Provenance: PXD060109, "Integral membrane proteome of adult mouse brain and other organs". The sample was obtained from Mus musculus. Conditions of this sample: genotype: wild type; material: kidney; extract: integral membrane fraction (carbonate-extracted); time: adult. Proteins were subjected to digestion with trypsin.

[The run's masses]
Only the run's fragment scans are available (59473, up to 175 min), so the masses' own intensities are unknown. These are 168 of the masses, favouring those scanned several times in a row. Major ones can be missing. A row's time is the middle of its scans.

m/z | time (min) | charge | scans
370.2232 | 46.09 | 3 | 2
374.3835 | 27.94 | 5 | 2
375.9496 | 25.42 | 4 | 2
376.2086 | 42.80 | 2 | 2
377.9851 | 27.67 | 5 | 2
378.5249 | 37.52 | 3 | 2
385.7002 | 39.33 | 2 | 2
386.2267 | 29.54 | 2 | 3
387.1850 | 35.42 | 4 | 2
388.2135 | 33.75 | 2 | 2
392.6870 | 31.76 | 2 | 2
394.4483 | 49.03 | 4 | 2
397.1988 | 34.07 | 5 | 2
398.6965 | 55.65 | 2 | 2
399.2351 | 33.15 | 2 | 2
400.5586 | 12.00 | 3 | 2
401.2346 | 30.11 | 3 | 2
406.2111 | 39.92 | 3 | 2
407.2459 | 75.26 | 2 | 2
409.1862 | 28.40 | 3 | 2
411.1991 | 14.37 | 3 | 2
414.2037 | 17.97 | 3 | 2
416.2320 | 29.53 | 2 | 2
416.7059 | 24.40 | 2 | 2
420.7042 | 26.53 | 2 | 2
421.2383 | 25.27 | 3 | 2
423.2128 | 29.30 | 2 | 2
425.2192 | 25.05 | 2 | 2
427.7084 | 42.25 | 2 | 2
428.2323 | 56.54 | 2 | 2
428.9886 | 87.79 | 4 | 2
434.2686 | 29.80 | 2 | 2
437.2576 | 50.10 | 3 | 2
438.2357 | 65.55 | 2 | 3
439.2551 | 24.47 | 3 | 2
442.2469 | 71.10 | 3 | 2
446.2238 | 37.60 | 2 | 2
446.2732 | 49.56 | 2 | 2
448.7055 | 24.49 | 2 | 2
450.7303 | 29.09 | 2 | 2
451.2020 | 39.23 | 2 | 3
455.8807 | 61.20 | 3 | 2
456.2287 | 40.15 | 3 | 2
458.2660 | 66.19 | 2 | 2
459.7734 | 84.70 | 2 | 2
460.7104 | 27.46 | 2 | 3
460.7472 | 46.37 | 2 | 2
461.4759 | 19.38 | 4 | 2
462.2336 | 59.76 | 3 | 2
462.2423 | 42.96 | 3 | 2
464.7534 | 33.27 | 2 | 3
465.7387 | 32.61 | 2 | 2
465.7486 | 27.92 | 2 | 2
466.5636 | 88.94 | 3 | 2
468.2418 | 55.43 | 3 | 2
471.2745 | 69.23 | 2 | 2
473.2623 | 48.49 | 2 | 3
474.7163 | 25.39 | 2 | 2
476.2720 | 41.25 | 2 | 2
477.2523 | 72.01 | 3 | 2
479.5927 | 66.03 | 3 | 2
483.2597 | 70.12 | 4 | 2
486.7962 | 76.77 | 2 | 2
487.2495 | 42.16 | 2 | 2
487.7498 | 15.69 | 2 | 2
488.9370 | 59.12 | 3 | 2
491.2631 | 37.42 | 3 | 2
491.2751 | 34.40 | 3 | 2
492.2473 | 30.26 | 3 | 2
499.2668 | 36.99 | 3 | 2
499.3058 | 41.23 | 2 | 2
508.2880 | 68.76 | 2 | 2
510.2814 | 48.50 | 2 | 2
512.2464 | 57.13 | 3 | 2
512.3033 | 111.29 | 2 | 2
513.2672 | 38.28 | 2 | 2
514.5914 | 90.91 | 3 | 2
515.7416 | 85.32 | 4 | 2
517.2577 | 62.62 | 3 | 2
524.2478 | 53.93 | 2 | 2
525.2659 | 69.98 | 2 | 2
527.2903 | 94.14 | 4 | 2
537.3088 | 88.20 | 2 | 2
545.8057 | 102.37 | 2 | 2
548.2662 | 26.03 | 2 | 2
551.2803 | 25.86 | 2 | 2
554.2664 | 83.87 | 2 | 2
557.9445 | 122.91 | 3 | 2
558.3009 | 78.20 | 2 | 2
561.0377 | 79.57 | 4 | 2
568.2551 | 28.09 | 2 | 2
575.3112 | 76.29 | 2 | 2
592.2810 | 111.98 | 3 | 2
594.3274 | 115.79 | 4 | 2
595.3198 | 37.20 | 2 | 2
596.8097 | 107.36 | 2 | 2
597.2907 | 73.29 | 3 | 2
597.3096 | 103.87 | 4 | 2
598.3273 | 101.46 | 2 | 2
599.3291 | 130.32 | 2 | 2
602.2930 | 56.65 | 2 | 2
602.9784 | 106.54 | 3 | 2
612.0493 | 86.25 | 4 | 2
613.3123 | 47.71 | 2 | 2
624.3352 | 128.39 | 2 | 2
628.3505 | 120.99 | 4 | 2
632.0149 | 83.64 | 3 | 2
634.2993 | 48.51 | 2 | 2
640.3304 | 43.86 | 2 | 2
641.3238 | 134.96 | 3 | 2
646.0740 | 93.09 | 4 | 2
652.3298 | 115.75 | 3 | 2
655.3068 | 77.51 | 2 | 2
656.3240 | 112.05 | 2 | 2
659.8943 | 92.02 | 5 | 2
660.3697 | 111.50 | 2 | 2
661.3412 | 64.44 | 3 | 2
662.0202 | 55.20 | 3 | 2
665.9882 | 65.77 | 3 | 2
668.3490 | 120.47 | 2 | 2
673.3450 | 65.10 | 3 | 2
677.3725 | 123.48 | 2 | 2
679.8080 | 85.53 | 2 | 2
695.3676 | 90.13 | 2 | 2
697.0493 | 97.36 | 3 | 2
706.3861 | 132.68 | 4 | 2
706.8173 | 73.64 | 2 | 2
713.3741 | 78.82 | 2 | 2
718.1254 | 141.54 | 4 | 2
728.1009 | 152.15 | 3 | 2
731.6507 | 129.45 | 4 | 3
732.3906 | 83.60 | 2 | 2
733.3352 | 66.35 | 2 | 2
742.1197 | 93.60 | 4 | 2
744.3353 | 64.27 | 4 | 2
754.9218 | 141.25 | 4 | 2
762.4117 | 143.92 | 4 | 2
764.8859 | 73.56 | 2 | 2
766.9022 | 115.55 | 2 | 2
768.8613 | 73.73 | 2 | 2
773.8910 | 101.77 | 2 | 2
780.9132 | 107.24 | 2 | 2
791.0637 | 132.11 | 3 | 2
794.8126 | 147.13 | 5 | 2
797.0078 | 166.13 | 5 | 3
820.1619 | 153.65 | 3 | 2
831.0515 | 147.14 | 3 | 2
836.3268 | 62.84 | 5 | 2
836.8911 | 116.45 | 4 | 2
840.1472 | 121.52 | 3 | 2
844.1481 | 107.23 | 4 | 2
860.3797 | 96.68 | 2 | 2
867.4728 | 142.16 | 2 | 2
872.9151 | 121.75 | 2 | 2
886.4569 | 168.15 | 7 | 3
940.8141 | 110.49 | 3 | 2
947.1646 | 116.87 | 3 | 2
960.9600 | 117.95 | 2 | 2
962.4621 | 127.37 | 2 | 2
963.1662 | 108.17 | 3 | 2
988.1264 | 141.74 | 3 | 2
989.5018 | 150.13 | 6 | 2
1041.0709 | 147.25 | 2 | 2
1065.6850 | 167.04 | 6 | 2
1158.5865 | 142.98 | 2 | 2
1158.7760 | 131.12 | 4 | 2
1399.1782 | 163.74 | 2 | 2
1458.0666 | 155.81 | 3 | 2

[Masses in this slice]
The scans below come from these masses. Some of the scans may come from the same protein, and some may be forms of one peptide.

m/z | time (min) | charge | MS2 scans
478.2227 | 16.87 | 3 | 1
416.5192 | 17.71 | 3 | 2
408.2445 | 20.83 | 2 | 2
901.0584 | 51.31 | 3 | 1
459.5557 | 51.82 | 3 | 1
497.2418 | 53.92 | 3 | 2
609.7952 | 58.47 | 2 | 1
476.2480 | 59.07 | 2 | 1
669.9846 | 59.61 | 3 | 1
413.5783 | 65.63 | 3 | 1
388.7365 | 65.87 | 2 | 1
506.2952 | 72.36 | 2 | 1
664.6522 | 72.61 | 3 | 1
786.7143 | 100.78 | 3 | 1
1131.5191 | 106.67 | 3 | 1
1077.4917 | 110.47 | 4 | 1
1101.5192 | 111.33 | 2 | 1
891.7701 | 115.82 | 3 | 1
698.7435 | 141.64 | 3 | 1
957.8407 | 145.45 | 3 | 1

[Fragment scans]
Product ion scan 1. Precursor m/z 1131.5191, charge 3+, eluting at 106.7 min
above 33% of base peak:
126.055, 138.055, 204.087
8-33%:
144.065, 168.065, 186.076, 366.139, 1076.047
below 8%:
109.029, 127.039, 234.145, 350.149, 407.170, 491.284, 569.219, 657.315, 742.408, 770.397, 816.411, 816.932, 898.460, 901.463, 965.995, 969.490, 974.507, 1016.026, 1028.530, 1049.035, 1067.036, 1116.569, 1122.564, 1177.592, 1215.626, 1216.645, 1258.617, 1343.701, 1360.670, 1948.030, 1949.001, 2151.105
Ranked matches:
#1 YWGIHLQAFVQNGTVSK with an N-glycan of about 1445 Da, composition not settled, probability 90%
Source protein: Lysosome-associated membrane glycoprotein 2 (Lamp2, P17047)
Ions assigned: 234.145 y2, 491.284 y5, 350.149 b2, 407.170 b3, 657.315 b5, 770.397 b6, 898.460 b7, 969.490 b8, 1116.569 b9, 1215.626 b10, 1343.701 b11, 901.463 b16++, 742.408 a6, 138.055 ox HexNAc fragment, 144.065 ox HexNAc fragment, 168.065 ox HexNAc-2H2O, 186.076 ox HexNAc-H2O, 204.087 ox HexNAc, 366.139 ox HexHexNAc, 974.507 Y0++, 1076.047 Y1++, 1177.592 Y2++, 1258.617 Y3++, 1948.030 Y0, 2151.105 Y1

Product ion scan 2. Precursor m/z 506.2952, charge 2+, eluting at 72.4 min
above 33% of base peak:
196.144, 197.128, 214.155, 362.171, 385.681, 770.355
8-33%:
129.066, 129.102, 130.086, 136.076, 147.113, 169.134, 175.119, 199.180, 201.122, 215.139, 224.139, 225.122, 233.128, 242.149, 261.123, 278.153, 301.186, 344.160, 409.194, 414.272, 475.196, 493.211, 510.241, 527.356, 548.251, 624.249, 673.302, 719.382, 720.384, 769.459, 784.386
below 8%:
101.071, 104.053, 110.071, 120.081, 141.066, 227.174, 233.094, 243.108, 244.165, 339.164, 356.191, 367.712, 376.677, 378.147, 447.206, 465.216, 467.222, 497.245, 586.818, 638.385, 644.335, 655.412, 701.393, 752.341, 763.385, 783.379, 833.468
Ranked matches:
#1 ELNQLLGPK, probability 90%
Source protein: N-acyl-aromatic-L-amino acid amidohydrolase (carboxylate-forming) (Acy3, Q91XE4)
Ions assigned: 147.113 y1, 244.165 y2, 301.186 y3, 414.272 y4, 527.356 y5, 655.412 y6, 769.459 y7, 129.102 y1-H2O, 130.086 y1-NH3, 638.385 y6-NH3, 225.122 b2-H2O, 339.164 b3-H2O, 467.222 b4-H2O, 215.139 a2, 101.071 immonium Q
Probable co-eluting peptide: QIPYTMMK, 2+, precursor 506.25. Ions: 242.149 b2, 278.153 y2, 409.194 y3, 510.241 y4, 673.302 y5, 770.355 y6

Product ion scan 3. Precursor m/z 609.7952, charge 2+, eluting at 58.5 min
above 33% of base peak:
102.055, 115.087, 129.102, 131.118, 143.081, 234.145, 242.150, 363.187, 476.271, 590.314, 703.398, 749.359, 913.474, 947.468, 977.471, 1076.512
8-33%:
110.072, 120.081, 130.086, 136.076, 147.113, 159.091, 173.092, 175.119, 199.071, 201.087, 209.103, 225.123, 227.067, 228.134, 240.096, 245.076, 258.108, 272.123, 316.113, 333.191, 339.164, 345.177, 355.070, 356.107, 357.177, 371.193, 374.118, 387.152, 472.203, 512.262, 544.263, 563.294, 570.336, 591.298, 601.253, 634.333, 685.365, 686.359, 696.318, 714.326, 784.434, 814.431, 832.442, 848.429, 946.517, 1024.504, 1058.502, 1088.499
Ranked matches:
#1 AAEDELNIESK, probability 99%
Source protein: Mitochondrial inner membrane m-AAA protease component paraplegin (Spg7, Q3ULF4)
Ions assigned: 147.113 y1, 234.145 y2, 363.187 y3, 476.271 y4, 590.314 y5, 703.398 y6, 832.442 y7, 947.468 y8, 1076.512 y9, 143.081 b2, 272.123 b3, 387.152 b4, 129.102 y1-H2O, 130.086 y1-NH3, 345.177 y3-H2O, 814.431 y7-H2O, 1058.502 y9-H2O, 115.087 a2, 173.092 internal-AE-CO, 201.087 internal-AE, 227.067 internal-ED-H2O, 228.134 internal-LN, 245.076 internal-ED, 316.113 internal-AED, 339.164 internal-ELN-H2O, 356.107 internal-EDE-H2O, 357.177 internal-ELN, 374.118 internal-EDE, 472.203 internal-DELN, 102.055 immonium E

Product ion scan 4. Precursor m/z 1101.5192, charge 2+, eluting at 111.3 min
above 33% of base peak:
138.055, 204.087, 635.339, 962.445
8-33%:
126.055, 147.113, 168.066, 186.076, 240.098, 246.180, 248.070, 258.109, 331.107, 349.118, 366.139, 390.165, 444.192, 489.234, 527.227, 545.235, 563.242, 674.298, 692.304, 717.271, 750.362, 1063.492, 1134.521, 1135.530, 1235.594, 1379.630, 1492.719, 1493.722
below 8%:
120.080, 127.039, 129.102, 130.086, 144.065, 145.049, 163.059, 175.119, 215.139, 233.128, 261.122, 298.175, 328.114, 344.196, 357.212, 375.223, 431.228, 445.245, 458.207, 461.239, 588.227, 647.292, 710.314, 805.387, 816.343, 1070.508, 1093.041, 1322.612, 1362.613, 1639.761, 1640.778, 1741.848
Ranked matches:
#1 SC[Carbamidomethyl]TLTFLGSTATPDDPYEVK, probability 99%
Source protein: N-acyl-aromatic-L-amino acid amidohydrolase (carboxylate-forming) (Acy3, Q91XE4)
Ions assigned: 147.113 y1, 246.180 y2, 375.223 y3, 635.339 y5, 750.362 y6, 962.445 y8, 1063.492 y9, 1134.521 y10, 1235.594 y11, 1322.612 y12, 1379.630 y13, 1492.719 y14, 1639.761 y15, 248.070 b2, 349.118 b3, 563.242 b5, 710.314 b6, 129.102 y1-H2O, 130.086 y1-NH3, 357.212 y3-H2O, 1362.613 y13-NH3, 331.107 b3-H2O, 444.192 b4-H2O, 545.235 b5-H2O, 692.304 b6-H2O, 805.387 b7-H2O, 215.139 internal-TL, 233.128 internal-PY-CO, 261.122 internal-PY, 328.114 internal-PDD, 390.165 internal-PYE, 489.234 internal-PYEV, 588.227 internal-PDDPY, 717.271 internal-PDDPYE, 120.080 immonium F, 1135.530 y10 13C, 1493.722 y14 13C, 1640.778 y15 13C

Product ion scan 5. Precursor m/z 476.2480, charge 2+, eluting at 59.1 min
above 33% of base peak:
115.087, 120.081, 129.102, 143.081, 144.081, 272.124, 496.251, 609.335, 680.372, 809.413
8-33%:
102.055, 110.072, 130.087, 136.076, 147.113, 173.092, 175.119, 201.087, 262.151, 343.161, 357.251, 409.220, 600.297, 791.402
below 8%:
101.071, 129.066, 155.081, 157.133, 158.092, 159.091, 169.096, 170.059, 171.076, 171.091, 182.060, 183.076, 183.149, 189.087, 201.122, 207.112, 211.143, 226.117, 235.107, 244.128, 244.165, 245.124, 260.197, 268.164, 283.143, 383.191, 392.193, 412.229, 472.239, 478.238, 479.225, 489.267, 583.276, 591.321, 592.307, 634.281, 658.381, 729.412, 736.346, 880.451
Ranked matches:
#1 AAEAISFSR, probability 99%
Source protein: Mitochondrial inner membrane m-AAA protease component paraplegin (Spg7, Q3ULF4)
Ions assigned: 175.119 y1, 262.151 y2, 409.220 y3, 496.251 y4, 609.335 y5, 680.372 y6, 809.413 y7, 880.451 y8, 143.081 b2, 272.124 b3, 343.161 b4, 158.092 y1-NH3, 245.124 y2-NH3, 392.193 y3-NH3, 478.238 y4-H2O, 479.225 y4-NH3, 591.321 y5-H2O, 592.307 y5-NH3, 791.402 y7-H2O, 115.087 a2, 244.128 a3, 173.092 internal-AE-CO, 183.076 internal-AE-H2O, 201.087 internal-AE, 201.122 internal-IS, 207.112 internal-SF-CO, 235.107 internal-SF, 102.055 immonium E, 120.081 immonium F

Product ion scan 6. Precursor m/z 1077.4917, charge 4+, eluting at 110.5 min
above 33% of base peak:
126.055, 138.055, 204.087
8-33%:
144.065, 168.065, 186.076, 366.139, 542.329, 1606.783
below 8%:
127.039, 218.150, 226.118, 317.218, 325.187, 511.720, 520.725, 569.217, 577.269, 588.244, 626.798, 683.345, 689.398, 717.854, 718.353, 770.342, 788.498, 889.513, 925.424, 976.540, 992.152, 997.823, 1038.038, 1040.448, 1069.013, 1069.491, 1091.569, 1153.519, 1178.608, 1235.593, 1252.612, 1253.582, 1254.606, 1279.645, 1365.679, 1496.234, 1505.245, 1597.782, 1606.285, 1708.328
Ranked matches: unassigned

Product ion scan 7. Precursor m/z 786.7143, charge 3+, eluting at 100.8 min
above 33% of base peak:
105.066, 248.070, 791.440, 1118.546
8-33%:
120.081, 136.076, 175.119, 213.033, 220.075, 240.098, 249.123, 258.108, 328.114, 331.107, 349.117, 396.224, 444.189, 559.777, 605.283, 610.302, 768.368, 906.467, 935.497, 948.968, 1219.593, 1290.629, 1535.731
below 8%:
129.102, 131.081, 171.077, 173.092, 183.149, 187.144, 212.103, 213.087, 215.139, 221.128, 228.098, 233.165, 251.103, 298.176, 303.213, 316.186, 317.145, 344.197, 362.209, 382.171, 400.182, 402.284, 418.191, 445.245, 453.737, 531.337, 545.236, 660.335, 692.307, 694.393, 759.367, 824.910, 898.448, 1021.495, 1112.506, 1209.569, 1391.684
Against scan 4, this peptide measures about 156.10 Da heavier. Recurring here: scan 4's b2 and b3. Shifted by that mass: that scan's y1 to 303.213 (y2 here), y2 to 402.284 (y3 here), y5 to 791.440 (y6 here), y6 to 906.467 (y7 here), y8 to 1118.546 (y9 here).
Ranked matches:
#1 SC[Carbamidomethyl]TLTFLGSTATPDDPYEVKR, probability 99%
Source protein: N-acyl-aromatic-L-amino acid amidohydrolase (carboxylate-forming) (Acy3, Q91XE4)
Ions assigned: 175.119 y1, 303.213 y2, 402.284 y3, 694.393 y5, 791.440 y6, 396.224 y6++, 906.467 y7, 453.737 y7++, 1021.495 y8, 1118.546 y9, 559.777 y9++, 1219.593 y10, 610.302 y10++, 1290.629 y11, 1391.684 y12, 1535.731 y14, 768.368 y14++, 824.910 y15++, 898.448 y16++, 948.968 y17++, 248.070 b2, 349.117 b3, 759.367 y14-H2O++, 331.107 b3-H2O, 444.189 b4-H2O, 545.236 b5-H2O, 692.307 b6-H2O, 220.075 a2, 173.092 internal-TA, 187.144 internal-TL-CO, 213.087 internal-PD, 215.139 internal-TL, 221.128 internal-TF-CO, 249.123 internal-TF, 298.176 internal-TLT-H2O, 316.186 internal-TLT, 317.145 internal-GSTA, 328.114 internal-PDD, 344.197 internal-LTF-H2O, 362.209 internal-LTF, 120.081 immonium F, 136.076 immonium Y

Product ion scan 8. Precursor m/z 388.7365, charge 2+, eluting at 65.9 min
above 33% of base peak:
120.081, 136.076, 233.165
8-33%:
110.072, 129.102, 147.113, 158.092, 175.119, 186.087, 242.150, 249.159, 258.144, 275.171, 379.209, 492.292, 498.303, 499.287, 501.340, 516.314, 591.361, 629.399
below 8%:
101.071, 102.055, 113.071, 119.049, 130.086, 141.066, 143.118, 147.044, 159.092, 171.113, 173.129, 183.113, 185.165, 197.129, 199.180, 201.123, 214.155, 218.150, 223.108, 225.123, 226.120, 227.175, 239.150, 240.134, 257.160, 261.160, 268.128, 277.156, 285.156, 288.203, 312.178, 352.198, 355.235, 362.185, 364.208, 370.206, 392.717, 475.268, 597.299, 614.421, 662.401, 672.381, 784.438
Ranked matches:
#1 FLQLGAK, probability 85%
#2 something unlisted, probability 15%
Source protein: Mitochondrial inner membrane m-AAA protease component paraplegin (Spg7, Q3ULF4)
Ions assigned: 147.113 y1, 218.150 y2, 275.171 y3, 516.314 y5, 629.399 y6, 261.160 b2, 129.102 y1-H2O, 130.086 y1-NH3, 201.123 y2-NH3, 257.160 y3-H2O, 258.144 y3-NH3, 499.287 y5-NH3, 233.165 a2, 143.118 internal-LG-CO, 171.113 internal-LG, 214.155 internal-LQ-CO, 242.150 internal-LQ, 355.235 internal-LQL, 370.206 internal-QLGA, 101.071 immonium Q, 120.081 immonium F
Probable co-eluting peptide: NAVLGFR, 2+, precursor 388.72. Ions: 175.119 y1, 186.087 b2, 285.156 b3, 379.209 y3, 492.292 y4, 591.361 y5, 662.401 y6

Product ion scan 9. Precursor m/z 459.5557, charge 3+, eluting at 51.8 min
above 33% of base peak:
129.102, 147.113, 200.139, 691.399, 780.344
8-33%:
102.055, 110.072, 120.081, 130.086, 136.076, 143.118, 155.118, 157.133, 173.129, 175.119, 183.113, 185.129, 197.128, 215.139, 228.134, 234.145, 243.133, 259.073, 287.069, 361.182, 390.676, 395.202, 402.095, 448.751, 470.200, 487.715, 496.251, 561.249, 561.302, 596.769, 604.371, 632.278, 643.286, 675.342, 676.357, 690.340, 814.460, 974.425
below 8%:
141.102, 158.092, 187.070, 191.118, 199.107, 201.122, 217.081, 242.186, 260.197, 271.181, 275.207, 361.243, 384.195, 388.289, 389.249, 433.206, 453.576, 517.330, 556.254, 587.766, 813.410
Ranked matches:
#1 IAAFGHHSYSMR, probability 99%
Source protein: Long-chain fatty acid transport protein 1 (Slc27a1, Q60714)
Ions assigned: 175.119 y1, 556.254 y4, 643.286 y5, 780.344 y6, 390.676 y6++, 974.425 y8, 487.715 y8++, 561.249 y9++, 596.769 y10++, 185.129 b2, 158.092 y1-NH3, 587.766 y10-H2O++, 157.133 a2, 110.072 immonium H, 120.081 immonium F, 136.076 immonium Y

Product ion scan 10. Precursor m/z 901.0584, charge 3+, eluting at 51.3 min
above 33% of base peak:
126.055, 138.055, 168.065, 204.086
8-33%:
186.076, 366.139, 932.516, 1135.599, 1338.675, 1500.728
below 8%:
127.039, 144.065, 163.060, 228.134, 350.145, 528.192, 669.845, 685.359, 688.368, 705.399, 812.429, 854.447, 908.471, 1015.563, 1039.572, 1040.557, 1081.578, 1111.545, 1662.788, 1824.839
Ranked matches:
#1 VQPFNVTK carrying about 1769 Da of N-glycan of unsettled composition, probability 90%
Source protein: Lysosome-associated membrane glycoprotein 2 (Lamp2, P17047)
Ions assigned: 705.399 y6, 228.134 b2, 685.359 b6, 688.368 y6-NH3, 138.055 ox HexNAc fragment, 144.065 ox HexNAc fragment, 168.065 ox HexNAc-2H2O, 186.076 ox HexNAc-H2O, 204.086 ox HexNAc, 366.139 ox HexHexNAc, 528.192 ox Hex2HexNAc, 669.845 Y2++, 932.516 Y0, 1135.599 Y1, 1338.675 Y2, 1500.728 Y3, 1662.788 Y4, 1824.839 Y5

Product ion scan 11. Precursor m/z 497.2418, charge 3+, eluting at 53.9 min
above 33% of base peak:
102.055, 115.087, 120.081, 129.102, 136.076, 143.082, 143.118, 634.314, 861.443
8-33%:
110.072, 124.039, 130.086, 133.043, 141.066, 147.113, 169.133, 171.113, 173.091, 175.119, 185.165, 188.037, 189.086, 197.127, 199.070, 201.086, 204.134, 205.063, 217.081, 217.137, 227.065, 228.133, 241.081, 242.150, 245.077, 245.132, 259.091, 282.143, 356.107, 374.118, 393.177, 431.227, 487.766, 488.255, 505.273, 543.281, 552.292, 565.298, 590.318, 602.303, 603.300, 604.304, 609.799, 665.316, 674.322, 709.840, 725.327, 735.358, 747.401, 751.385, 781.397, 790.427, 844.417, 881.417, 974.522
Compared with scan 3, the neutral mass is about 271.13 Da heavier. The peaks in common include that scan's b2. Shifted by that mass: that scan's y2 to 505.273 (y4 here), y3 to 634.314 (y5 here), y4 to 747.401 (y6 here), y5 to 861.443 (y7 here), y6 to 974.522 (y8 here).
Ranked matches:
#1 AAEDELNIESKDR, probability 99%
Source protein: Mitochondrial inner membrane m-AAA protease component paraplegin (Spg7, Q3ULF4)
Ions assigned: 175.119 y1, 505.273 y4, 634.314 y5, 747.401 y6, 861.443 y7, 431.227 y7++, 974.522 y8, 487.766 y8++, 552.292 y9++, 609.799 y10++, 674.322 y11++, 709.840 y12++, 143.082 b2, 844.417 y7-NH3, 543.281 y9-H2O++, 665.316 y11-H2O++, 115.087 a2, 356.107 internal-EDE-H2O, 374.118 internal-EDE, 102.055 immonium E

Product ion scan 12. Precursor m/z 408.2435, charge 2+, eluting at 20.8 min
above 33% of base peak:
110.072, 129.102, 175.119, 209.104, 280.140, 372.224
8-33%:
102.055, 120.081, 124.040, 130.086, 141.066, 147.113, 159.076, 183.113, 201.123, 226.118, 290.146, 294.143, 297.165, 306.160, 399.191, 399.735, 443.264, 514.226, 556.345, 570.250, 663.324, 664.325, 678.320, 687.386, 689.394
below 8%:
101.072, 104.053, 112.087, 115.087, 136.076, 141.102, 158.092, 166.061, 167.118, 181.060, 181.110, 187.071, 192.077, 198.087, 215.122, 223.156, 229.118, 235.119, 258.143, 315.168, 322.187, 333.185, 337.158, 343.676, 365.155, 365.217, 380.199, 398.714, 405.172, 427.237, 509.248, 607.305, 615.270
Ranked matches:
#1 KMIAPQK, probability 99%
Source protein: Mitochondrial inner membrane m-AAA protease component paraplegin (Spg7, Q3ULF4)
Ions assigned: 147.113 y1, 372.224 y3, 443.264 y4, 556.345 y5, 687.386 y6, 129.102 y1-H2O, 130.086 y1-NH3, 258.143 y2-NH3, 427.237 b4-NH3, 399.735 parent-NH3++, 101.072 immonium Q, 104.053 immonium M

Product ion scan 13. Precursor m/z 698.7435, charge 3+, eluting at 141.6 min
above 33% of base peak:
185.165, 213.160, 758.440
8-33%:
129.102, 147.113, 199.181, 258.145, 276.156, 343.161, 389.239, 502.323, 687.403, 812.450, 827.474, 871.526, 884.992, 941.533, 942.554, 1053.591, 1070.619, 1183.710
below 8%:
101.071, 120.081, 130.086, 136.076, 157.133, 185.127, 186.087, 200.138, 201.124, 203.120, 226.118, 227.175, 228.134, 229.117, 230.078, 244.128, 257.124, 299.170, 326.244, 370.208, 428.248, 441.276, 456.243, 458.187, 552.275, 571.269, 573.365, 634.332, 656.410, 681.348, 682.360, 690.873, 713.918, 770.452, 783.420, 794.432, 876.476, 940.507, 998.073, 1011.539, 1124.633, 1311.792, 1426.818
Ranked matches:
#1 VLLDNLDKLQALANALLEK, probability 99%
Source protein: Mitochondrial inner membrane m-AAA protease component paraplegin (Spg7, Q3ULF4)
Ions assigned: 147.113 y1, 276.156 y2, 389.239 y3, 502.323 y4, 573.365 y5, 687.403 y6, 758.440 y7, 871.526 y8, 942.554 y9, 1070.619 y10, 1183.710 y11, 1311.792 y12, 656.410 y12++, 1426.818 y13, 713.918 y13++, 770.452 y14++, 827.474 y15++, 884.992 y16++, 941.533 y17++, 998.073 y18++, 213.160 b2, 326.244 b3, 441.276 b4, 783.420 b7, 129.102 y1-H2O, 130.086 y1-NH3, 258.145 y2-H2O, 1053.591 y10-NH3, 876.476 y16-NH3++, 185.165 a2, 157.133 internal-AL-CO, 185.127 internal-AL, 186.087 internal-AN, 199.181 internal-LL-CO, 200.138 internal-NL-CO, 201.124 internal-LD-CO, 227.175 internal-LL, 228.134 internal-NL, 229.117 internal-LD, 230.078 internal-DN, 244.128 internal-DK, 257.124 internal-ANA, 299.170 internal-LAN, 343.161 internal-LDN, 370.208 internal-ALAN, 456.243 internal-LLDN, 458.187 internal-DNLD, 101.071 immonium Q

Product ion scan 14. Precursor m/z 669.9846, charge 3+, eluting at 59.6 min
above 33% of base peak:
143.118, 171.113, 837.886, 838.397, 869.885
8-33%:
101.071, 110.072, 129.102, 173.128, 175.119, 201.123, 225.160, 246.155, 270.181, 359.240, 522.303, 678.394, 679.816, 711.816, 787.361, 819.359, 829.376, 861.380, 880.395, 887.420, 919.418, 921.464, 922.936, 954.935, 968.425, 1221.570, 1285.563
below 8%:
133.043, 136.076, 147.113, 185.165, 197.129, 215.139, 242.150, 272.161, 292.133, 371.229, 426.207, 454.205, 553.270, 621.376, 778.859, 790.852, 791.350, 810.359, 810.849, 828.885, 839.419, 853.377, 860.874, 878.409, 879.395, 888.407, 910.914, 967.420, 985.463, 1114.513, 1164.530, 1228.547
Ranked matches:
#1 VAVTGGTHGNEM[Oxidation]C[Carbamidomethyl]GVYLAR, probability 99%
Source protein: N-acyl-aromatic-L-amino acid amidohydrolase (carboxylate-forming) (Acy3, Q91XE4)
Ions assigned: 175.119 y1, 246.155 y2, 359.240 y3, 522.303 y4, 621.376 y5, 678.394 y6, 985.463 y8, 1114.513 y9, 1228.547 y10, 1285.563 y11, 711.816 y12++, 790.852 y14++, 819.359 y15++, 869.885 y16++, 919.418 y17++, 954.935 y18++, 171.113 b2, 270.181 b3, 371.229 b4, 921.464 y8-CH4SO, 968.425 y8-NH3, 1221.570 y11-CH4SO, 679.816 y12-CH4SO++, 787.361 y15-CH4SO++, 810.359 y15-H2O++, 810.849 y15-NH3++, 837.886 y16-CH4SO++, 860.874 y16-H2O++, 861.380 y16-NH3++, 887.420 y17-CH4SO++, 910.914 y17-NH3++, 922.936 y18-CH4SO++, 143.118 a2, 173.128 internal-VT-CO, 201.123 internal-VT, 272.161 internal-AVT, 110.072 immonium H, 133.043 immonium C(cam), 136.076 immonium Y, 791.350 y14++ 13C

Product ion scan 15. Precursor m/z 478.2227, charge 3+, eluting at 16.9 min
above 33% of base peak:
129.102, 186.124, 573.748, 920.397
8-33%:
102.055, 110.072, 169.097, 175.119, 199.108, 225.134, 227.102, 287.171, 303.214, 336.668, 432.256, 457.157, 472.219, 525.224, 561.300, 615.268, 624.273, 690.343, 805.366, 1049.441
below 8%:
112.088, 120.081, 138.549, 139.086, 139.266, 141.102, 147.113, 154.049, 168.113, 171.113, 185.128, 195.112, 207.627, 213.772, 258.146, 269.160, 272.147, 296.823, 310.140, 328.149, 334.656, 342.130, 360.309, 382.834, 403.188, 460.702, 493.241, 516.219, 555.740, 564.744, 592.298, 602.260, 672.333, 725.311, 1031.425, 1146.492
Ranked matches:
#1 GKTPEDDEEEKR, probability 99%
Source protein: Mitochondrial inner membrane m-AAA protease component paraplegin (Spg7, Q3ULF4)
Ions assigned: 175.119 y1, 303.214 y2, 432.256 y3, 561.300 y4, 690.343 y5, 805.366 y6, 403.188 y6++, 920.397 y7, 460.702 y7++, 1049.441 y8, 525.224 y8++, 1146.492 y9, 573.748 y9++, 382.834 y9+++, 624.273 y10++, 186.124 b2, 287.171 b3, 207.627 y3-H2O++, 272.147 y4-H2O++, 672.333 y5-H2O, 336.668 y5-H2O++, 1031.425 y8-H2O, 516.219 y8-H2O++, 564.744 y9-H2O++, 615.268 y10-H2O++, 168.113 b2-H2O, 169.097 b2-NH3, 269.160 b3-H2O, 725.311 b7-H2O, 472.219 parent-H2O+++, 171.113 internal-TP-CO, 199.108 internal-TP, 227.102 internal-PE, 258.146 internal-EK, 310.140 internal-TPE-H2O, 328.149 internal-TPE, 342.130 internal-PED, 457.157 internal-PEDD, 102.055 immonium E, 112.088 immonium R-NH3

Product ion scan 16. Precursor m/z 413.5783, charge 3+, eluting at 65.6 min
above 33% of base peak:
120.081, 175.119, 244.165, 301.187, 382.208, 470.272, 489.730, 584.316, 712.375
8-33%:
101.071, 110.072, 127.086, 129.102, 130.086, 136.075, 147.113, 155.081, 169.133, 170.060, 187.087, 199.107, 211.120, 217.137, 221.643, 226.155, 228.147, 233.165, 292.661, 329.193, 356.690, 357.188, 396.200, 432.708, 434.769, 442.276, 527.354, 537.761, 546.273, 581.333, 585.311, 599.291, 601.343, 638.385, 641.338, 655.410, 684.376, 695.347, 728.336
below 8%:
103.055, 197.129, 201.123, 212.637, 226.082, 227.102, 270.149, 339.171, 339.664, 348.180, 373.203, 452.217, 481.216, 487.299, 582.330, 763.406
Compared with scan 2, this peptide measures about 227.14 Da heavier. Recurring here: scan 2's y1, y2, y3, y5 and y6.
Ranked matches:
#1 ARELNQLLGPK, probability 99%
Source protein: N-acyl-aromatic-L-amino acid amidohydrolase (carboxylate-forming) (Acy3, Q91XE4)
Ions assigned: 147.113 y1, 244.165 y2, 301.187 y3, 527.354 y5, 655.410 y6, 228.147 b2, 357.188 b3, 470.272 b4, 584.316 b5, 292.661 b5++, 712.375 b6, 356.690 b6++, 129.102 y1-H2O, 130.086 y1-NH3, 226.155 y2-H2O, 638.385 y6-NH3, 211.120 b2-NH3, 695.347 b6-NH3, 348.180 b6-NH3++, 329.193 a3, 442.276 a4, 684.376 a6, 101.071 immonium Q

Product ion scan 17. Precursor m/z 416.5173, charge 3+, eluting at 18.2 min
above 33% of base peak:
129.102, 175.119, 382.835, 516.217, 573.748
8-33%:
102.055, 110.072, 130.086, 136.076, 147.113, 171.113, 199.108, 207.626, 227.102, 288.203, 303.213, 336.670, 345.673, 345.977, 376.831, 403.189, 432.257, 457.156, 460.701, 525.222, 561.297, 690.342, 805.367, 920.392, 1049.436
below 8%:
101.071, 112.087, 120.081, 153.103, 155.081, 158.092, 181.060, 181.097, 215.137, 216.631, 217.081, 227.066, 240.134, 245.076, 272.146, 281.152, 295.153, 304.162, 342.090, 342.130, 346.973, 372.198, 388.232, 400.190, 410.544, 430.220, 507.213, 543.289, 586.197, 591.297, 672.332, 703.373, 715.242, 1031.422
Against scan 15, this peptide measures about 185.12 Da lighter. Shared peaks include that scan's y6, y6++, y7, y7++, y8, y8++, y9++ and y9+++.
Ranked matches:
#1 TPEDDEEEKR, probability 99%
Source protein: Mitochondrial inner membrane m-AAA protease component paraplegin (Spg7, Q3ULF4)
Ions assigned: 175.119 y1, 303.213 y2, 432.257 y3, 216.631 y3++, 561.297 y4, 281.152 y4++, 690.342 y5, 345.673 y5++, 805.367 y6, 403.189 y6++, 920.392 y7, 460.701 y7++, 1049.436 y8, 525.222 y8++, 573.748 y9++, 382.835 y9+++, 199.108 b2, 158.092 y1-NH3, 207.626 y3-H2O++, 543.289 y4-H2O, 272.146 y4-H2O++, 672.332 y5-H2O, 336.670 y5-H2O++, 1031.422 y8-H2O, 516.217 y8-H2O++, 181.097 b2-H2O, 171.113 a2, 217.081 internal-ED-CO, 227.066 internal-ED-H2O, 227.102 internal-PE, 245.076 internal-ED, 342.130 internal-PED, 457.156 internal-PEDD, 586.197 internal-PEDDE, 715.242 internal-PEDDEE, 102.055 immonium E, 112.087 immonium R-NH3

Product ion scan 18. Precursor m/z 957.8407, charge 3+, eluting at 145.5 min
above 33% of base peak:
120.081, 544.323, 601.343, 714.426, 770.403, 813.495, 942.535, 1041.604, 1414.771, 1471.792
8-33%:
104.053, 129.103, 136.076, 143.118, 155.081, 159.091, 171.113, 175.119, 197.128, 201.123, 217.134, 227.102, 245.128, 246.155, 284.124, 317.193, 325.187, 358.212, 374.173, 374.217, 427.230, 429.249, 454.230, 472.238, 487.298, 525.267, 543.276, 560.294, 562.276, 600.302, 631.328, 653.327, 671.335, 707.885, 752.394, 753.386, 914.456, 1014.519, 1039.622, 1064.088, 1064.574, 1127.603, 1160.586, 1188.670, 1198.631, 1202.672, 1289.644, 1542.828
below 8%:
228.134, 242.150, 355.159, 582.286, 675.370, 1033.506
Ranked matches:
#1 AVATEAQVPFLAMAGPEFVEVIGGLGAAR, probability 99%
Source protein: Mitochondrial inner membrane m-AAA protease component paraplegin (Spg7, Q3ULF4)
Ions assigned: 175.119 y1, 246.155 y2, 317.193 y3, 374.217 y4, 487.298 y5, 544.323 y6, 601.343 y7, 714.426 y8, 813.495 y9, 942.535 y10, 1041.604 y11, 1188.670 y12, 1414.771 y14, 707.885 y14++, 1471.792 y15, 1542.828 y16, 171.113 b2, 242.150 b3, 472.238 b5, 543.276 b6, 671.335 b7, 770.403 b8, 1014.519 b10, 1127.603 b11, 1198.631 b12, 325.187 b4-H2O, 454.230 b5-H2O, 525.267 b6-H2O, 653.327 b7-H2O, 752.394 b8-H2O, 753.386 b8-NH3, 143.118 a2, 155.081 internal-GP, 197.128 internal-VP, 217.134 internal-PF-CO, 227.102 internal-PE, 228.134 internal-QV, 245.128 internal-PF, 284.124 internal-GPE, 355.159 internal-AGPE, 358.212 internal-PFL, 374.173 internal-PEF, 429.249 internal-PFLA, 631.328 internal-PFLAMA, 104.053 immonium M, 120.081 immonium F

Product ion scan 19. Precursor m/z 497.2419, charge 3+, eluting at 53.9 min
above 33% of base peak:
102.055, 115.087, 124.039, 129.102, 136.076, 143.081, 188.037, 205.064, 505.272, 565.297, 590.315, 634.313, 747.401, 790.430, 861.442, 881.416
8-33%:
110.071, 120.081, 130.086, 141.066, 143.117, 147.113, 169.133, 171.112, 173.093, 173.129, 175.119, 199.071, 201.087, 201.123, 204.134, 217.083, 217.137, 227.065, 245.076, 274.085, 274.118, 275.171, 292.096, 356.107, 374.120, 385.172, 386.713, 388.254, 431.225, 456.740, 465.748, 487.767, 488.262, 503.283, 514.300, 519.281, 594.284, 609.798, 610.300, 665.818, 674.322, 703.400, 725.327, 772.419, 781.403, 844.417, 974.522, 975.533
Same precursor as scan 11 and at about the same time. The peaks in common include scan 11's y5, y6, y7, y7++, y8, y8++, y10++ and y11++.
Ranked matches:
#1 AAEDELNIESKDR, probability 99%
Source protein: Mitochondrial inner membrane m-AAA protease component paraplegin (Spg7, Q3ULF4)
Ions assigned: 175.119 y1, 505.272 y4, 634.313 y5, 747.401 y6, 861.442 y7, 431.225 y7++, 974.522 y8, 487.767 y8++, 609.798 y10++, 674.322 y11++, 143.081 b2, 844.417 y7-NH3, 115.087 a2, 356.107 internal-EDE-H2O, 374.120 internal-EDE, 102.055 immonium E, 610.300 y10++ 13C, 975.533 y8 13C
Probable co-eluting peptide: GM[Oxidation]SISDLAGK, 2+, precursor 497.75. Ions: 147.113 y1, 204.134 y2, 205.064 b2, 275.171 y3, 292.096 b3, 388.254 y4, 503.283 y5, 590.315 y6, 703.400 y7, 790.430 y8

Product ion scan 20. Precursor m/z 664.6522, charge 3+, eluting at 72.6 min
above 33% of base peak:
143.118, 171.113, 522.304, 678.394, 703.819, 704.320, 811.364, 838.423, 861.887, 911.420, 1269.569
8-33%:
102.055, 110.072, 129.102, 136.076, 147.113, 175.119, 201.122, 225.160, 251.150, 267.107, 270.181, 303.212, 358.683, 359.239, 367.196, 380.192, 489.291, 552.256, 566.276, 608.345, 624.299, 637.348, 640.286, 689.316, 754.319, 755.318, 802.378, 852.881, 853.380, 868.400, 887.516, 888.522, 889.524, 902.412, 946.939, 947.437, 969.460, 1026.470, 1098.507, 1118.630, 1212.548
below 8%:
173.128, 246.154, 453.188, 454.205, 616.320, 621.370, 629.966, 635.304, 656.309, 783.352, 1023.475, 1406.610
Compared with scan 14, this peptide measures about 16.00 Da lighter. Shared peaks include scan 14's b2, b3, y1, y2, y3, y4, y5 and y6. Moved by the same mass, divided by the ion's charge: scan 14's y8 to 969.460, y9 to 1098.507, y10 to 1212.548, y11 to 1269.569, y12++ to 703.819.
Ranked matches:
#1 VAVTGGTHGNEMC[Carbamidomethyl]GVYLAR, probability 99%
Source protein: N-acyl-aromatic-L-amino acid amidohydrolase (carboxylate-forming) (Acy3, Q91XE4)
Ions assigned: 175.119 y1, 246.154 y2, 359.239 y3, 522.304 y4, 621.370 y5, 678.394 y6, 838.423 y7, 969.460 y8, 1098.507 y9, 1212.548 y10, 1269.569 y11, 703.819 y12++, 811.364 y15++, 861.887 y16++, 911.420 y17++, 946.939 y18++, 171.113 b2, 270.181 b3, 1023.475 b11, 852.881 y16-H2O++, 853.380 y16-NH3++, 902.412 y17-H2O++, 143.118 a2, 173.128 internal-VT-CO, 201.122 internal-VT, 102.055 immonium E, 110.072 immonium H, 136.076 immonium Y, 704.320 y12++ 13C, 947.437 y18++ 13C

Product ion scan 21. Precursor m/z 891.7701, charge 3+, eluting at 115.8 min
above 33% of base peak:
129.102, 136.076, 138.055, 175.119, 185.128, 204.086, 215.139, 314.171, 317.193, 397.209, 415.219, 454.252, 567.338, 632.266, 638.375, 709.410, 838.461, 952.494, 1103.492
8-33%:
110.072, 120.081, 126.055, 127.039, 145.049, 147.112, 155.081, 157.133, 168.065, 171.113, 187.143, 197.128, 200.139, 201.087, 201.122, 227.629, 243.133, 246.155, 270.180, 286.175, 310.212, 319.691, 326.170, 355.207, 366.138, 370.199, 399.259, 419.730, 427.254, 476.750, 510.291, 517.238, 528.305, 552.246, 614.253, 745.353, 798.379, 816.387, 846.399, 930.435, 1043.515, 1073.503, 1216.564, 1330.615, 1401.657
Ranked matches:
#1 LAELTPGFSGADIANIC[Trioxidation]NEAALHAAR, probability 90%
Source protein: Mitochondrial inner membrane m-AAA protease component paraplegin (Spg7, Q3ULF4)
Ions assigned: 175.119 y1, 246.155 y2, 317.193 y3, 454.252 y4, 227.629 y4++, 567.338 y5, 638.375 y6, 319.691 y6++, 709.410 y7, 355.207 y7++, 838.461 y8, 419.730 y8++, 952.494 y9, 476.750 y9++, 1103.492 y10, 552.246 y10++, 1216.564 y11, 1330.615 y12, 1401.657 y13, 1073.503 y21++, 185.128 b2, 314.171 b3, 427.254 b4, 528.305 b5, 510.291 b5-H2O, 157.133 a2, 286.175 a3, 399.259 a4, 155.081 internal-PG, 187.143 internal-LT-CO, 197.128 internal-LT-H2O, 201.087 internal-AE, 215.139 internal-LT, 243.133 internal-EL, 415.219 internal-AELT, 517.238 internal-PGFSGA, 110.072 immonium H, 120.081 immonium F

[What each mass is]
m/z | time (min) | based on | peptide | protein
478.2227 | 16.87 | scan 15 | GKTPEDDEEEKR | Spg7
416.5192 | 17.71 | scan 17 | TPEDDEEEKR | Spg7
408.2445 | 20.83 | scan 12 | KMIAPQK | Spg7
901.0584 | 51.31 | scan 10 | VQPFNVTK with an N-glycan of about 1769 Da, composition not settled | Lamp2
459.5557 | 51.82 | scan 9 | IAAFGHHSYSMR | Slc27a1
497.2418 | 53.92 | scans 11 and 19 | AAEDELNIESKDR | Spg7
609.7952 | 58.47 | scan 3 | AAEDELNIESK | Spg7
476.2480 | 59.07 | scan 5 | AAEAISFSR | Spg7
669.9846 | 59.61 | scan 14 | VAVTGGTHGNEM[Oxidation]C[Carbamidomethyl]GVYLAR | Acy3
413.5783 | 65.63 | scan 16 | ARELNQLLGPK | Acy3
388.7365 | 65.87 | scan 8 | FLQLGAK | Spg7
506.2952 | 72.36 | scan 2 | ELNQLLGPK | Acy3
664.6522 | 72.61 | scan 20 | VAVTGGTHGNEMC[Carbamidomethyl]GVYLAR | Acy3
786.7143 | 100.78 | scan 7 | SC[Carbamidomethyl]TLTFLGSTATPDDPYEVKR | Acy3
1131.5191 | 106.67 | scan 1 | YWGIHLQAFVQNGTVSK with an N-glycan of about 1445 Da, composition not settled | Lamp2
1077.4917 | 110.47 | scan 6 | unknown | -
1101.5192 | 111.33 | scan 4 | SC[Carbamidomethyl]TLTFLGSTATPDDPYEVK | Acy3
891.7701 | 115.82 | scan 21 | LAELTPGFSGADIANIC[Trioxidation]NEAALHAAR | Spg7
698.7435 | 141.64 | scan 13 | VLLDNLDKLQALANALLEK | Spg7
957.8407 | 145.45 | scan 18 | AVATEAQVPFLAMAGPEFVEVIGGLGAAR | Spg7

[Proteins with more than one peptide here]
- Scans 1 and 10: 2 peptides of Lysosome-associated membrane glycoprotein 2 (Lamp2, P17047). These scans cover residues 164-180 and 357-364 of its 415 residues.
- Scans 2, 4, 7, 14, 16 and 20: 5 peptides of N-acyl-aromatic-L-amino acid amidohydrolase (carboxylate-forming) (Acy3, Q91XE4). These scans cover residues 14-32 and 72-103 of its 318 residues.
- Scans 3, 5, 8, 11, 12, 13, 15, 17, 18, 19 and 21: 10 peptides of Mitochondrial inner membrane m-AAA protease component paraplegin (Spg7, Q3ULF4). These scans cover residues 118-129, 228-240, 334-340, 361-389, 509-534, 634-642, 717-735 and 756-762 of its 781 residues.